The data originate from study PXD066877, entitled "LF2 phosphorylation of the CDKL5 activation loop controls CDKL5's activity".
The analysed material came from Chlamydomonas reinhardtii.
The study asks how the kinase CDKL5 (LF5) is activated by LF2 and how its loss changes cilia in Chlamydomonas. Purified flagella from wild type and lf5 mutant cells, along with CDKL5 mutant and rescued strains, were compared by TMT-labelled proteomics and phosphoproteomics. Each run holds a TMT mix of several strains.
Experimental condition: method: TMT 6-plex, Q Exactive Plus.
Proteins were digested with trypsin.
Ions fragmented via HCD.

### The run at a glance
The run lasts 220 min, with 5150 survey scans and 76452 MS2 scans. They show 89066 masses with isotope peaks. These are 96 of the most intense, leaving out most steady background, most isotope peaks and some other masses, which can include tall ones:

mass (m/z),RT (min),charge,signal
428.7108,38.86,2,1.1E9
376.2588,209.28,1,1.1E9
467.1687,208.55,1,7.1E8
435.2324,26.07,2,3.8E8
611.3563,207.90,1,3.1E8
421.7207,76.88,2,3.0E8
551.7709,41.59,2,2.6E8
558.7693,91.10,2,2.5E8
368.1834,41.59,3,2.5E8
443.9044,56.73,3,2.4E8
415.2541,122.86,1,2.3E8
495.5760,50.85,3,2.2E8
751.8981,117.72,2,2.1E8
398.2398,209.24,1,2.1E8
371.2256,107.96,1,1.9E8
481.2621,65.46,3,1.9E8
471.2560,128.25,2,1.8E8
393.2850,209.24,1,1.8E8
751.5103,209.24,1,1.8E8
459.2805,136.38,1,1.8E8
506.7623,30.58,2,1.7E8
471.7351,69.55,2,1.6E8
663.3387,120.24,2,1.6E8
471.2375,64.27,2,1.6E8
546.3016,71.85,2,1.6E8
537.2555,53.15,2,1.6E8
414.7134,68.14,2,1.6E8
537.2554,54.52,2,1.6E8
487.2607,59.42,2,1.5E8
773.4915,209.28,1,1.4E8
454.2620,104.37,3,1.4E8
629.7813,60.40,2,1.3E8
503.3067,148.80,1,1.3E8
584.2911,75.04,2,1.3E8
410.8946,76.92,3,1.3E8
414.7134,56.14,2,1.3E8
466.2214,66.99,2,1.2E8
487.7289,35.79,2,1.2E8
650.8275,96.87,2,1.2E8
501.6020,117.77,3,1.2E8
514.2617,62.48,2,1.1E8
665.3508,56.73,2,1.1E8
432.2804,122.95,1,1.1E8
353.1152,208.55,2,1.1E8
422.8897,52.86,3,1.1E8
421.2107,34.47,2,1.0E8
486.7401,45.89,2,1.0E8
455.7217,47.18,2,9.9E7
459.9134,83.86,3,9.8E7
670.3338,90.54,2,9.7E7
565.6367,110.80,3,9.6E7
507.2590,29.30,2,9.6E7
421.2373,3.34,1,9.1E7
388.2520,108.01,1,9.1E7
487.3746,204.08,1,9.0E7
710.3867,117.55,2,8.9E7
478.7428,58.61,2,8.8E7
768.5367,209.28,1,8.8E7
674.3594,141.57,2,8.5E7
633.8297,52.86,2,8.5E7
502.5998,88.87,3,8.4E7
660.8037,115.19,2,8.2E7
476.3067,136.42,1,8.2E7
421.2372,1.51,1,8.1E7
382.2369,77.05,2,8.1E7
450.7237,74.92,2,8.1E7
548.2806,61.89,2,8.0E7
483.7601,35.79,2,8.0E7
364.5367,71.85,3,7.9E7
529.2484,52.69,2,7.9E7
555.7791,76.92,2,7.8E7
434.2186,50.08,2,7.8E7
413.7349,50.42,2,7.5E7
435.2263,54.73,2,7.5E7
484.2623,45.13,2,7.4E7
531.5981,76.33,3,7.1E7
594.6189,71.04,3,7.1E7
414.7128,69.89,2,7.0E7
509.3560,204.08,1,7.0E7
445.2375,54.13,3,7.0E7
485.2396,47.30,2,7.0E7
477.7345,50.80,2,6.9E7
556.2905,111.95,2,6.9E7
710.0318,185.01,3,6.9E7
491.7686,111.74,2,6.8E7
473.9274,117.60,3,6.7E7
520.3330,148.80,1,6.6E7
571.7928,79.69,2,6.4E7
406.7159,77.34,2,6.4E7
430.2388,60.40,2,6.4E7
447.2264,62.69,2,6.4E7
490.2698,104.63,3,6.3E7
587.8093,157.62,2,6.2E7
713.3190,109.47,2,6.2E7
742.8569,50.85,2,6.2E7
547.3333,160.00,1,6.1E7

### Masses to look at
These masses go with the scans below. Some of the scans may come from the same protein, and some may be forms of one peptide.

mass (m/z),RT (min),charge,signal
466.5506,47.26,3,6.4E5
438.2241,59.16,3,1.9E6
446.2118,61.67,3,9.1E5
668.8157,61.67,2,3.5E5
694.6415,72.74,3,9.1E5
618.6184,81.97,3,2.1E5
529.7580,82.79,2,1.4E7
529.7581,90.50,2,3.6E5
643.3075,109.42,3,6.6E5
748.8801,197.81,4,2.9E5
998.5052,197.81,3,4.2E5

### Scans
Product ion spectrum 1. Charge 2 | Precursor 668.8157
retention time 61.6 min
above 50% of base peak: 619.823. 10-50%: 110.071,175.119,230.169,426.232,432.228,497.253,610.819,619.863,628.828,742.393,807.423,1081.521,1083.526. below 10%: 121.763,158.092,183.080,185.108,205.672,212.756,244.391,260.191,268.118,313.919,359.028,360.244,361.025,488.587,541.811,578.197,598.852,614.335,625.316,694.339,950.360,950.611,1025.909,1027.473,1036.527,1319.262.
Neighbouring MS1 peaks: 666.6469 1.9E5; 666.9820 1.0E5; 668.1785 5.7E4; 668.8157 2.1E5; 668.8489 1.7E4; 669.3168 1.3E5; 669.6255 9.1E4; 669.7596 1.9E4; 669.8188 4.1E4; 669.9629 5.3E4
Interpreted peaks:
| m/z | ion |
|---|---|
| 175.12 | y1 |
| 497.25 | y4 |
| 625.32 | y6 |
| 432.23 | b2 |
| 158.09 | y1-NH3 |
| 694.34 | y7-H3PO4 |
| 807.42 | y8-H3PO4 |
| 614.34 | b4-H3PO4 |
| 742.39 | b6-H3PO4 |
| 619.82 | parent-H3PO4^2 |
| 110.07 | immonium H |
| 230.17 | intact tag |
Candidate sequences:
1. [TMT6plex]-SDIS[Phospho]AGHNAR (confidence 0.99)

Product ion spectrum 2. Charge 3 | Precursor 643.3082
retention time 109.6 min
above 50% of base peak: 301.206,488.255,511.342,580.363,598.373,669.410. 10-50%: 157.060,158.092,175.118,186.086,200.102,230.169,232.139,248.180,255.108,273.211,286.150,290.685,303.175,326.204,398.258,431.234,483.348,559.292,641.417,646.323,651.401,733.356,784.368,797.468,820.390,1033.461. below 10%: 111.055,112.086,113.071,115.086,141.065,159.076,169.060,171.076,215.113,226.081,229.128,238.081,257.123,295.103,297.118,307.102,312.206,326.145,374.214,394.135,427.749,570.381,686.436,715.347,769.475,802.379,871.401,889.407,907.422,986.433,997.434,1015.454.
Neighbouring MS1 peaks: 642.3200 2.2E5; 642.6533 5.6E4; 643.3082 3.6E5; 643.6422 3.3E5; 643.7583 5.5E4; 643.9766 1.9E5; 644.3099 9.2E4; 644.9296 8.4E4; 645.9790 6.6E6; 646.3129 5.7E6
Interpreted peaks:
| m/z | ion |
|---|---|
| 175.12 | y1 |
| 232.14 | y2 |
| 303.18 | y3 |
| 374.21 | y4 |
| 431.23 | y5 |
| 488.26 | y6 |
| 559.29 | y7 |
| 646.32 | y8 |
| 733.36 | y9 |
| 820.39 | y10 |
| 907.42 | y11 |
| 301.21 | b1 |
| 398.26 | b2 |
| 511.34 | b3 |
| 598.37 | b4 |
| 669.41 | b5 |
| 797.47 | b6 |
| 158.09 | y1-NH3 |
| 215.11 | y2-NH3 |
| 286.15 | y3-NH3 |
| 715.35 | y9-H2O |
| 802.38 | y10-H2O |
| 889.41 | y11-H2O |
| 1033.46 | y13-H3PO4 |
| 580.36 | b4-H2O |
| 651.40 | b5-H2O |
| 273.21 | a1 |
| 483.35 | a3 |
| 570.38 | a4 |
| 641.42 | a5 |
| 769.48 | a6 |
| 141.07 | int. SA-H2O |
| 159.08 | int. SA |
| 186.09 | int. QG |
| 200.10 | int. AQ |
| 257.12 | int. AQG |
| 112.09 | immonium R-NH3 |
| 230.17 | intact tag |
Candidate sequences:
1. [TMT6plex]-APLSAQGS[Phospho]SSSSAGGAAGR (confidence 0.80)
2. [TMT6plex]-APLSAQGSS[Phospho]SSSAGGAAGR (confidence 0.15)

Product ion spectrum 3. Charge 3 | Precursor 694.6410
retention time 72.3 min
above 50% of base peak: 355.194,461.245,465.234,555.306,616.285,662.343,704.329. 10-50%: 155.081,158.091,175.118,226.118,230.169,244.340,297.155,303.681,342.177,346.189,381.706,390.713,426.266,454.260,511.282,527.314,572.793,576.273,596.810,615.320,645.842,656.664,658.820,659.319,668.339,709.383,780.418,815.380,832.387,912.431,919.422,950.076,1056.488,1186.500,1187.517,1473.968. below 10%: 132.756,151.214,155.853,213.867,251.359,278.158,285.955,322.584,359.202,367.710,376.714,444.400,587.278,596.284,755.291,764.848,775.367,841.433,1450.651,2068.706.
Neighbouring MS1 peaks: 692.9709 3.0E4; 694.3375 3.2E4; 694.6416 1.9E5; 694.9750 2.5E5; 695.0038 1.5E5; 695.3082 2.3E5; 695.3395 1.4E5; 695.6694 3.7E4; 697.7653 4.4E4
Interpreted peaks:
| m/z | ion |
|---|---|
| 175.12 | y1 |
| 461.25 | y5 |
| 576.27 | y6 |
| 704.33 | y8 |
| 775.37 | y9 |
| 832.39 | y10 |
| 919.42 | y11 |
| 454.26 | b2 |
| 555.31 | b3 |
| 278.16 | b3^2 |
| 709.38 | b5 |
| 355.19 | b5^2 |
| 780.42 | b6 |
| 390.71 | b6^2 |
| 158.09 | y1-NH3 |
| 346.19 | b5-H2O^2 |
| 381.71 | b6-H2O^2 |
| 426.27 | a2 |
| 527.31 | a3 |
| 155.08 | int. PG |
| 226.12 | int. PGA |
| 230.17 | intact tag |
Candidate sequences:
1. [TMT6plex]-SHTPGASS[Phospho]ESGAGADAGSAR (confidence 0.50)
2. [TMT6plex]-SHTPGAS[Phospho]SESGAGADAGSAR (confidence 0.45)

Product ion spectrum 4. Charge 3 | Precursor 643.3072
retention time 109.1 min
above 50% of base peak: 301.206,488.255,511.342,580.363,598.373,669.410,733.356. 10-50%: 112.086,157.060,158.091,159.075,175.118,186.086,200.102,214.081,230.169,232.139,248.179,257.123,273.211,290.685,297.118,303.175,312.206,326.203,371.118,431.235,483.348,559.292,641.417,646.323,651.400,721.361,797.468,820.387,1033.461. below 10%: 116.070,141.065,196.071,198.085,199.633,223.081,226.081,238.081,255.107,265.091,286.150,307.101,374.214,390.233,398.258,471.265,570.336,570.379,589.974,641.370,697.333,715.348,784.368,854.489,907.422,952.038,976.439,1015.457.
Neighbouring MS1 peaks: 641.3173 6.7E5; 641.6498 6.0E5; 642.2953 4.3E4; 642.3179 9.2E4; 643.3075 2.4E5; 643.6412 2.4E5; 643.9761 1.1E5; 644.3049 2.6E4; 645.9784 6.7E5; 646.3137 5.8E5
Interpreted peaks:
| m/z | ion |
|---|---|
| 175.12 | y1 |
| 232.14 | y2 |
| 303.18 | y3 |
| 374.21 | y4 |
| 431.24 | y5 |
| 488.26 | y6 |
| 559.29 | y7 |
| 646.32 | y8 |
| 733.36 | y9 |
| 820.39 | y10 |
| 907.42 | y11 |
| 301.21 | b1 |
| 398.26 | b2 |
| 511.34 | b3 |
| 598.37 | b4 |
| 669.41 | b5 |
| 797.47 | b6 |
| 854.49 | b7 |
| 158.09 | y1-NH3 |
| 286.15 | y3-NH3 |
| 715.35 | y9-H2O |
| 976.44 | y12-H3PO4 |
| 1033.46 | y13-H3PO4 |
| 580.36 | b4-H2O |
| 651.40 | b5-H2O |
| 273.21 | a1 |
| 483.35 | a3 |
| 570.38 | a4 |
| 641.42 | a5 |
| 141.07 | int. SA-H2O |
| 159.08 | int. SA |
| 186.09 | int. QG |
| 200.10 | int. AQ |
| 257.12 | int. AQG |
| 112.09 | immonium R-NH3 |
| 230.17 | intact tag |
Candidate sequences:
1. [TMT6plex]-APLSAQGS[Phospho]SSSSAGGAAGR (confidence 0.65)
2. [TMT6plex]-APLSAQGSS[Phospho]SSSAGGAAGR (confidence 0.35)

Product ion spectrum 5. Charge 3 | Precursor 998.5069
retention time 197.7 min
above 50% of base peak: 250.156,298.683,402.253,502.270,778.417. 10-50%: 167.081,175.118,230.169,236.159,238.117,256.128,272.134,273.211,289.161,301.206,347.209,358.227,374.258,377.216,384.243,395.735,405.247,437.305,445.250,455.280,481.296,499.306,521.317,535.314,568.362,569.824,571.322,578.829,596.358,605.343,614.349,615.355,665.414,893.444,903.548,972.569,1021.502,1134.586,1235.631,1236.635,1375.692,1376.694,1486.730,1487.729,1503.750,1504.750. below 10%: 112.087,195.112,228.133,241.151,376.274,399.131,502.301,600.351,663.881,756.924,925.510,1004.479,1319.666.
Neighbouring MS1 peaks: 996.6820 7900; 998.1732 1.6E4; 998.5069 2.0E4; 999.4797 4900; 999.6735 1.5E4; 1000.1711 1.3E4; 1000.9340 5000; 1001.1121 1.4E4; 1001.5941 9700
Interpreted peaks:
| m/z | ion |
|---|---|
| 175.12 | y1 |
| 289.16 | y2 |
| 445.25 | y4 |
| 502.27 | y5 |
| 615.36 | y6 |
| 778.42 | y7 |
| 893.44 | y8 |
| 1021.50 | y9 |
| 1134.59 | y10 |
| 1235.63 | y11 |
| 301.21 | b1 |
| 402.25 | b2 |
| 499.31 | b3 |
| 596.36 | b4 |
| 903.55 | b7 |
| 272.13 | y2-NH3 |
| 1004.48 | y9-NH3 |
| 1375.69 | y13-CH4SO |
| 1503.75 | y14-CH4SO |
| 384.24 | b2-H2O |
| 481.30 | b3-H2O |
| 972.57 | b8-H3PO4 |
| 273.21 | a1 |
| 374.26 | a2 |
| 568.36 | a4 |
| 195.11 | int. PP |
| 228.13 | int. VQ |
| 238.12 | int. PSA-H2O |
| 256.13 | int. PSA |
| 405.25 | int. PPPL |
| 502.30 | int. PPPPL |
| 112.09 | immonium R-NH3 |
| 230.17 | intact tag |
| 1236.64 | y11 isotope |
| 1376.69 | y13-CH4SO isotope |
| 1504.75 | y14-CH4SO isotope |
Candidate sequences:
1. [TMT6plex]-ATPPPPLS[Phospho]PSAVQGM[Oxidation]TLQDYLGGVNR via the M+2 peak (confidence 0.95)

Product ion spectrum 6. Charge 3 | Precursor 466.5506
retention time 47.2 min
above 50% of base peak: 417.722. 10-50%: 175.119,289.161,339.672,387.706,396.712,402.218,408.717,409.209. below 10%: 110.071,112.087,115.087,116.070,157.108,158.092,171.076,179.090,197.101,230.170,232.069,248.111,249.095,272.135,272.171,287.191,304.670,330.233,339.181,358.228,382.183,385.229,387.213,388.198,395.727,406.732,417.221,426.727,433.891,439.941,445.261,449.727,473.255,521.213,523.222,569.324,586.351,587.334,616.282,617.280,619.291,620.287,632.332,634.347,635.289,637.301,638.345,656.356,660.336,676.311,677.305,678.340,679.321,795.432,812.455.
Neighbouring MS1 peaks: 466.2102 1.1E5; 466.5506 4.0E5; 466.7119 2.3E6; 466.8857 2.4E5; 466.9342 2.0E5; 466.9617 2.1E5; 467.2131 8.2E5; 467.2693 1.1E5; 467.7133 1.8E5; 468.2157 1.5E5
Interpreted peaks:
| m/z | ion |
|---|---|
| 175.12 | y1 |
| 289.16 | y2 |
| 287.19 | b1 |
| 402.22 | b2 |
| 473.26 | b3 |
| 157.11 | y1-H2O |
| 158.09 | y1-NH3 |
| 272.14 | y2-NH3 |
| 449.73 | y8-H3PO4^2 |
| 445.26 | a3 |
| 433.89 | parent-H3PO4^3 |
| 112.09 | immonium R-NH3 |
| 230.17 | intact tag |
Candidate sequences:
1. [TMT6plex]-GDAPS[Phospho]TRDNR (confidence 0.30)
2. [TMT6plex]-GDAPST[Phospho]RDNR (confidence 0.30)
3. none of these (confidence 0.40)

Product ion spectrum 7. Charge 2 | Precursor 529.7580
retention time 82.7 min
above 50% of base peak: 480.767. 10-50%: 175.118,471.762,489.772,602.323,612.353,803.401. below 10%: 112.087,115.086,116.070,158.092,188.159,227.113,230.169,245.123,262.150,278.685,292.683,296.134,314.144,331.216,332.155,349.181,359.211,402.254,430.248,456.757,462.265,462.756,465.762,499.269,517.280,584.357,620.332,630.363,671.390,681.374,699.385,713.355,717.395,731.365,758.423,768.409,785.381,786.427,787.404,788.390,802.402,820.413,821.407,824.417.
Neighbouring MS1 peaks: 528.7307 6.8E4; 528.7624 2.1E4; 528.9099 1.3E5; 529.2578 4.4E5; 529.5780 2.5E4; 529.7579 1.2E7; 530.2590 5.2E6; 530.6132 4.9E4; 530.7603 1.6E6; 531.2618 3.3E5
Interpreted peaks:
| m/z | ion |
|---|---|
| 175.12 | y1 |
| 262.15 | y2 |
| 349.18 | y3 |
| 462.27 | y4 |
| 359.21 | b1 |
| 430.25 | b2 |
| 158.09 | y1-NH3 |
| 245.12 | y2-NH3 |
| 332.16 | y3-NH3 |
| 602.32 | y6-H3PO4 |
| 499.27 | b3-H3PO4 |
| 612.35 | b4-H3PO4 |
| 699.39 | b5-H3PO4 |
| 331.22 | a1 |
| 402.25 | a2 |
| 480.77 | parent-H3PO4^2 |
| 112.09 | immonium R-NH3 |
| 230.17 | intact tag |
Candidate sequences:
1. [TMT6plex]-EAS[Phospho]LSSR (confidence 0.98)

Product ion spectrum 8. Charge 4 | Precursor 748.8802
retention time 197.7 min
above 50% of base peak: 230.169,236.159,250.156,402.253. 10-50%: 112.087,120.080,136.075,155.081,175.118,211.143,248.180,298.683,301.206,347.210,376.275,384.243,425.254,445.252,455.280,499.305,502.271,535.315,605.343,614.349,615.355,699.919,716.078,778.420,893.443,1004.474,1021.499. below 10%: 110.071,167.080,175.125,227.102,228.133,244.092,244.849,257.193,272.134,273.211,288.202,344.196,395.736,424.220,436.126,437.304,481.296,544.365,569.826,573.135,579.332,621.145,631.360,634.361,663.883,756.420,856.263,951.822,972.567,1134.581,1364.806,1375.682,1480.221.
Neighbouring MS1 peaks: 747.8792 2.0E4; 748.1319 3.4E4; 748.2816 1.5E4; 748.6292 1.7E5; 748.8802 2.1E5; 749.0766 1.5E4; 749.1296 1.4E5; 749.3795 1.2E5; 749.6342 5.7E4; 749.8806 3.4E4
Interpreted peaks:
| m/z | ion |
|---|---|
| 175.12 | y1 |
| 445.25 | y4 |
| 502.27 | y5 |
| 615.36 | y6 |
| 778.42 | y7 |
| 893.44 | y8 |
| 1021.50 | y9 |
| 1134.58 | y10 |
| 301.21 | b1 |
| 402.25 | b2 |
| 499.31 | b3 |
| 272.13 | y2-NH3 |
| 1004.47 | y9-NH3 |
| 1375.68 | y13-CH4SO |
| 384.24 | b2-H2O |
| 481.30 | b3-H2O |
| 972.57 | b8-H3PO4 |
| 273.21 | a1 |
| 228.13 | int. LGG |
| 112.09 | immonium R-NH3 |
| 136.08 | immonium Y |
| 230.17 | intact tag |
Candidate sequences:
1. [TMT6plex]-ATPPPPLS[Phospho]PSAVQGM[Oxidation]TLQDYLGGVNR via the M+1 peak (confidence 0.90)

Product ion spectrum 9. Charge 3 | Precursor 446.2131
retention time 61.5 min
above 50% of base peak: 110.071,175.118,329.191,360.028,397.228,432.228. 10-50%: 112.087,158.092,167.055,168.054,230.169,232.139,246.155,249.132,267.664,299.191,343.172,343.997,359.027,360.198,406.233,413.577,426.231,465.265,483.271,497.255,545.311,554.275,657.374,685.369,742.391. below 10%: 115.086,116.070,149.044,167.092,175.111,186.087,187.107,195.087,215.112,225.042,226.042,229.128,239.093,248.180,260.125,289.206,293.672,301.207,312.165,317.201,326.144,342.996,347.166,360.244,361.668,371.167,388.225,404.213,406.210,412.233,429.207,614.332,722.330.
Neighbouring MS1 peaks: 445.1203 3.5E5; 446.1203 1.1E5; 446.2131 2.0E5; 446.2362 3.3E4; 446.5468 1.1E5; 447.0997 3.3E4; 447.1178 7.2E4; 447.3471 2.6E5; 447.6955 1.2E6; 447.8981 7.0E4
Same neutral mass as scan 1, in a different charge state and at about the same time. Recurring here: scan 1's b2, y1 and y4.
Interpreted peaks:
| m/z | ion |
|---|---|
| 175.12 | y1 |
| 246.16 | y2 |
| 360.20 | y3 |
| 497.26 | y4 |
| 249.13 | y4^2 |
| 554.28 | y5 |
| 317.20 | b1 |
| 432.23 | b2 |
| 545.31 | b3 |
| 158.09 | y1-NH3 |
| 229.13 | y2-NH3 |
| 343.17 | y3-NH3 |
| 404.21 | y8-H3PO4^2 |
| 614.33 | b4-H3PO4 |
| 685.37 | b5-H3PO4 |
| 742.39 | b6-H3PO4 |
| 289.21 | a1 |
| 167.09 | int. GH-CO |
| 186.09 | int. NA |
| 195.09 | int. GH |
| 110.07 | immonium H |
| 112.09 | immonium R-NH3 |
| 230.17 | intact tag |
Candidate sequences:
1. [TMT6plex]-SDIS[Phospho]AGHNAR (confidence 0.99)

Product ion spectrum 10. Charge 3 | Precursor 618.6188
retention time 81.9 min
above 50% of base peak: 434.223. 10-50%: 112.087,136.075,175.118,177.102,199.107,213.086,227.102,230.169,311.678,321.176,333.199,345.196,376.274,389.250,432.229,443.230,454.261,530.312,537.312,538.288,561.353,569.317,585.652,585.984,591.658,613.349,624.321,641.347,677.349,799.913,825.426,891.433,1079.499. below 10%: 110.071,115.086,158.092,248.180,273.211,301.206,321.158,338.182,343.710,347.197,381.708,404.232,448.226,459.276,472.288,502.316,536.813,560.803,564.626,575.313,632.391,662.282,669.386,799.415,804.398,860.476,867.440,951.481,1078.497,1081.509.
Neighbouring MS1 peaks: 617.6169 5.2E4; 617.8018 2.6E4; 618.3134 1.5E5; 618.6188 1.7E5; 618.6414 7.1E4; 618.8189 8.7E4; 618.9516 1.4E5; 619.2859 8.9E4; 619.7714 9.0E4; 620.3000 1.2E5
Interpreted peaks:
| m/z | ion |
|---|---|
| 175.12 | y1 |
| 301.21 | b1 |
| 459.28 | b3 |
| 530.31 | b4 |
| 677.35 | b5 |
| 158.09 | y1-NH3 |
| 641.35 | y6-H3PO4 |
| 321.18 | y6-H3PO4^2 |
| 867.44 | y8-H3PO4 |
| 434.22 | y8-H3PO4^2 |
| 613.35 | b5-CH4SO |
| 825.43 | b7-CH4SO |
| 273.21 | a1 |
| 502.32 | a4 |
| 112.09 | immonium R-NH3 |
| 230.17 | intact tag |
Candidate sequences:
1. [TMT6plex]-ATGAM[Oxidation]PDPEPS[Phospho]RSGR (confidence 0.60)
2. [TMT6plex]-ATGAM[Oxidation]PDPEPSRS[Phospho]GR (confidence 0.30)

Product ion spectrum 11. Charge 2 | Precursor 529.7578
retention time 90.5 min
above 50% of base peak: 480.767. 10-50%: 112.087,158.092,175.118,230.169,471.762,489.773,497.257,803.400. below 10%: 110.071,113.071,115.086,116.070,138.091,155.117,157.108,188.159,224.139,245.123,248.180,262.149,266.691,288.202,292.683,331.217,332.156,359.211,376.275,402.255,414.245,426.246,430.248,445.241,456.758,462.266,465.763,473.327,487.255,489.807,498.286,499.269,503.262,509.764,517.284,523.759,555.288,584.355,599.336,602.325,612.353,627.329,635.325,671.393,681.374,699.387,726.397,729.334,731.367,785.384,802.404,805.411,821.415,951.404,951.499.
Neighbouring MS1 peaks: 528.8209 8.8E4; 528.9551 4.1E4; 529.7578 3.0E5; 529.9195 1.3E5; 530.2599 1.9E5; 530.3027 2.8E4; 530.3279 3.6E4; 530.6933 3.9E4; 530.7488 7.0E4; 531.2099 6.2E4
The same precursor as scan 7, but 8 min later. Shared peaks include scan 7's b1, b2, y1, y2 and y4.
Interpreted peaks:
| m/z | ion |
|---|---|
| 175.12 | y1 |
| 262.15 | y2 |
| 462.27 | y4 |
| 359.21 | b1 |
| 430.25 | b2 |
| 157.11 | y1-H2O |
| 158.09 | y1-NH3 |
| 245.12 | y2-NH3 |
| 332.16 | y3-NH3 |
| 445.24 | y4-NH3 |
| 602.33 | y6-H3PO4 |
| 499.27 | b3-H3PO4 |
| 612.35 | b4-H3PO4 |
| 699.39 | b5-H3PO4 |
| 331.22 | a1 |
| 402.26 | a2 |
| 480.77 | parent-H3PO4^2 |
| 112.09 | immonium R-NH3 |
| 230.17 | intact tag |
Candidate sequences:
1. [TMT6plex]-EAS[Phospho]LSSR (confidence 0.90)

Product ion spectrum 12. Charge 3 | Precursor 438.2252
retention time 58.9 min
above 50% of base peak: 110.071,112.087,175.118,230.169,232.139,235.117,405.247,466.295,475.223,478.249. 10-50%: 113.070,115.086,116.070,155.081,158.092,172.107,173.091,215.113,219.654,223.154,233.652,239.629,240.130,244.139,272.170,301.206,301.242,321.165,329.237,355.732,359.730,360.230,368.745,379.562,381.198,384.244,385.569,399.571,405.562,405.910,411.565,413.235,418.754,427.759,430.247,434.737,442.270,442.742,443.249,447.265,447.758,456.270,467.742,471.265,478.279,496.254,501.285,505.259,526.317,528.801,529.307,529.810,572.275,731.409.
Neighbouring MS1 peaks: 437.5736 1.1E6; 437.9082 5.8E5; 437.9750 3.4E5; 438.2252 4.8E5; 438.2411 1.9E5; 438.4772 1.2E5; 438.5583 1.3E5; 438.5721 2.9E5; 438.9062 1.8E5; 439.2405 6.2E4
Interpreted peaks:
| m/z | ion |
|---|---|
| 175.12 | y1 |
| 232.14 | y2 |
| 301.21 | b1 |
| 430.25 | b2 |
| 501.29 | b3 |
| 158.09 | y1-NH3 |
| 215.11 | y2-NH3 |
| 471.27 | y5-H3PO4 |
| 442.74 | b7-H3PO4^2 |
| 405.56 | parent-H3PO4^3 |
| 112.09 | immonium R-NH3 |
| 230.17 | intact tag |
Candidate sequences:
1. [TMT6plex]-AEASRAS[Phospho]VGR (confidence 0.75)
2. [TMT6plex]-AEAS[Phospho]RASVGR (confidence 0.25)

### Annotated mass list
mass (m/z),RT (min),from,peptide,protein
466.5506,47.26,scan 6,[TMT6plex]-GDAPS[Phospho]TRDNR (only a guess),"PAS domain-containing protein (A0A2K3D9S2), if the peptide is right"
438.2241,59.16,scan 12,[TMT6plex]-AEASRAS[Phospho]VGR (site uncertain),Peptidase S9 prolyl oligopeptidase catalytic domain-containing protein (A0A2K3CVC6)
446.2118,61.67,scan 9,[TMT6plex]-SDIS[Phospho]AGHNAR,PAS domain-containing protein (A0A2K3D9S2)
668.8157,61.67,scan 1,[TMT6plex]-SDIS[Phospho]AGHNAR,PAS domain-containing protein (A0A2K3D9S2)
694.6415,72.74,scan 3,[TMT6plex]-SHTPGASS[Phospho]ESGAGADAGSAR (site uncertain),Peptidase S9 prolyl oligopeptidase catalytic domain-containing protein (A0A2K3CVC6)
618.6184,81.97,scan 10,[TMT6plex]-ATGAM[Oxidation]PDPEPS[Phospho]RSGR (site uncertain),PAS domain-containing protein (A0A2K3D9S2)
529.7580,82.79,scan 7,[TMT6plex]-EAS[Phospho]LSSR,Peptidase S9 prolyl oligopeptidase catalytic domain-containing protein (A0A2K3CVC6)
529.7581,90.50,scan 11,[TMT6plex]-EAS[Phospho]LSSR,Peptidase S9 prolyl oligopeptidase catalytic domain-containing protein (A0A2K3CVC6)
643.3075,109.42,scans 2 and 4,[TMT6plex]-APLSAQGS[Phospho]SSSSAGGAAGR (site uncertain),Peptidase S9 prolyl oligopeptidase catalytic domain-containing protein (A0A2K3CVC6)
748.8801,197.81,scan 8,[TMT6plex]-ATPPPPLS[Phospho]PSAVQGM[Oxidation]TLQDYLGGVNR via the M+1 peak,PAS domain-containing protein (A0A2K3D9S2)
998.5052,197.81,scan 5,[TMT6plex]-ATPPPPLS[Phospho]PSAVQGM[Oxidation]TLQDYLGGVNR via the M+2 peak,PAS domain-containing protein (A0A2K3D9S2)

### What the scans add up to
- Scans 1, 5, 8, 9 and 10: 3 peptides of PAS domain-containing protein (CHLRE_10g429750v5, A0A2K3D9S2). These scans cover residues 1529-1554, 1740-1749 and 1780-1794 of its 2865 residues. Scan 6 may belong here too.
- Scans 2, 3, 4, 7, 11 and 12: 4 peptides of Peptidase S9 prolyl oligopeptidase catalytic domain-containing protein (CHLRE_16g676500v5, A0A2K3CVC6). These scans cover residues 339-358, 747-765, 780-789 and 867-873 of its 1131 residues.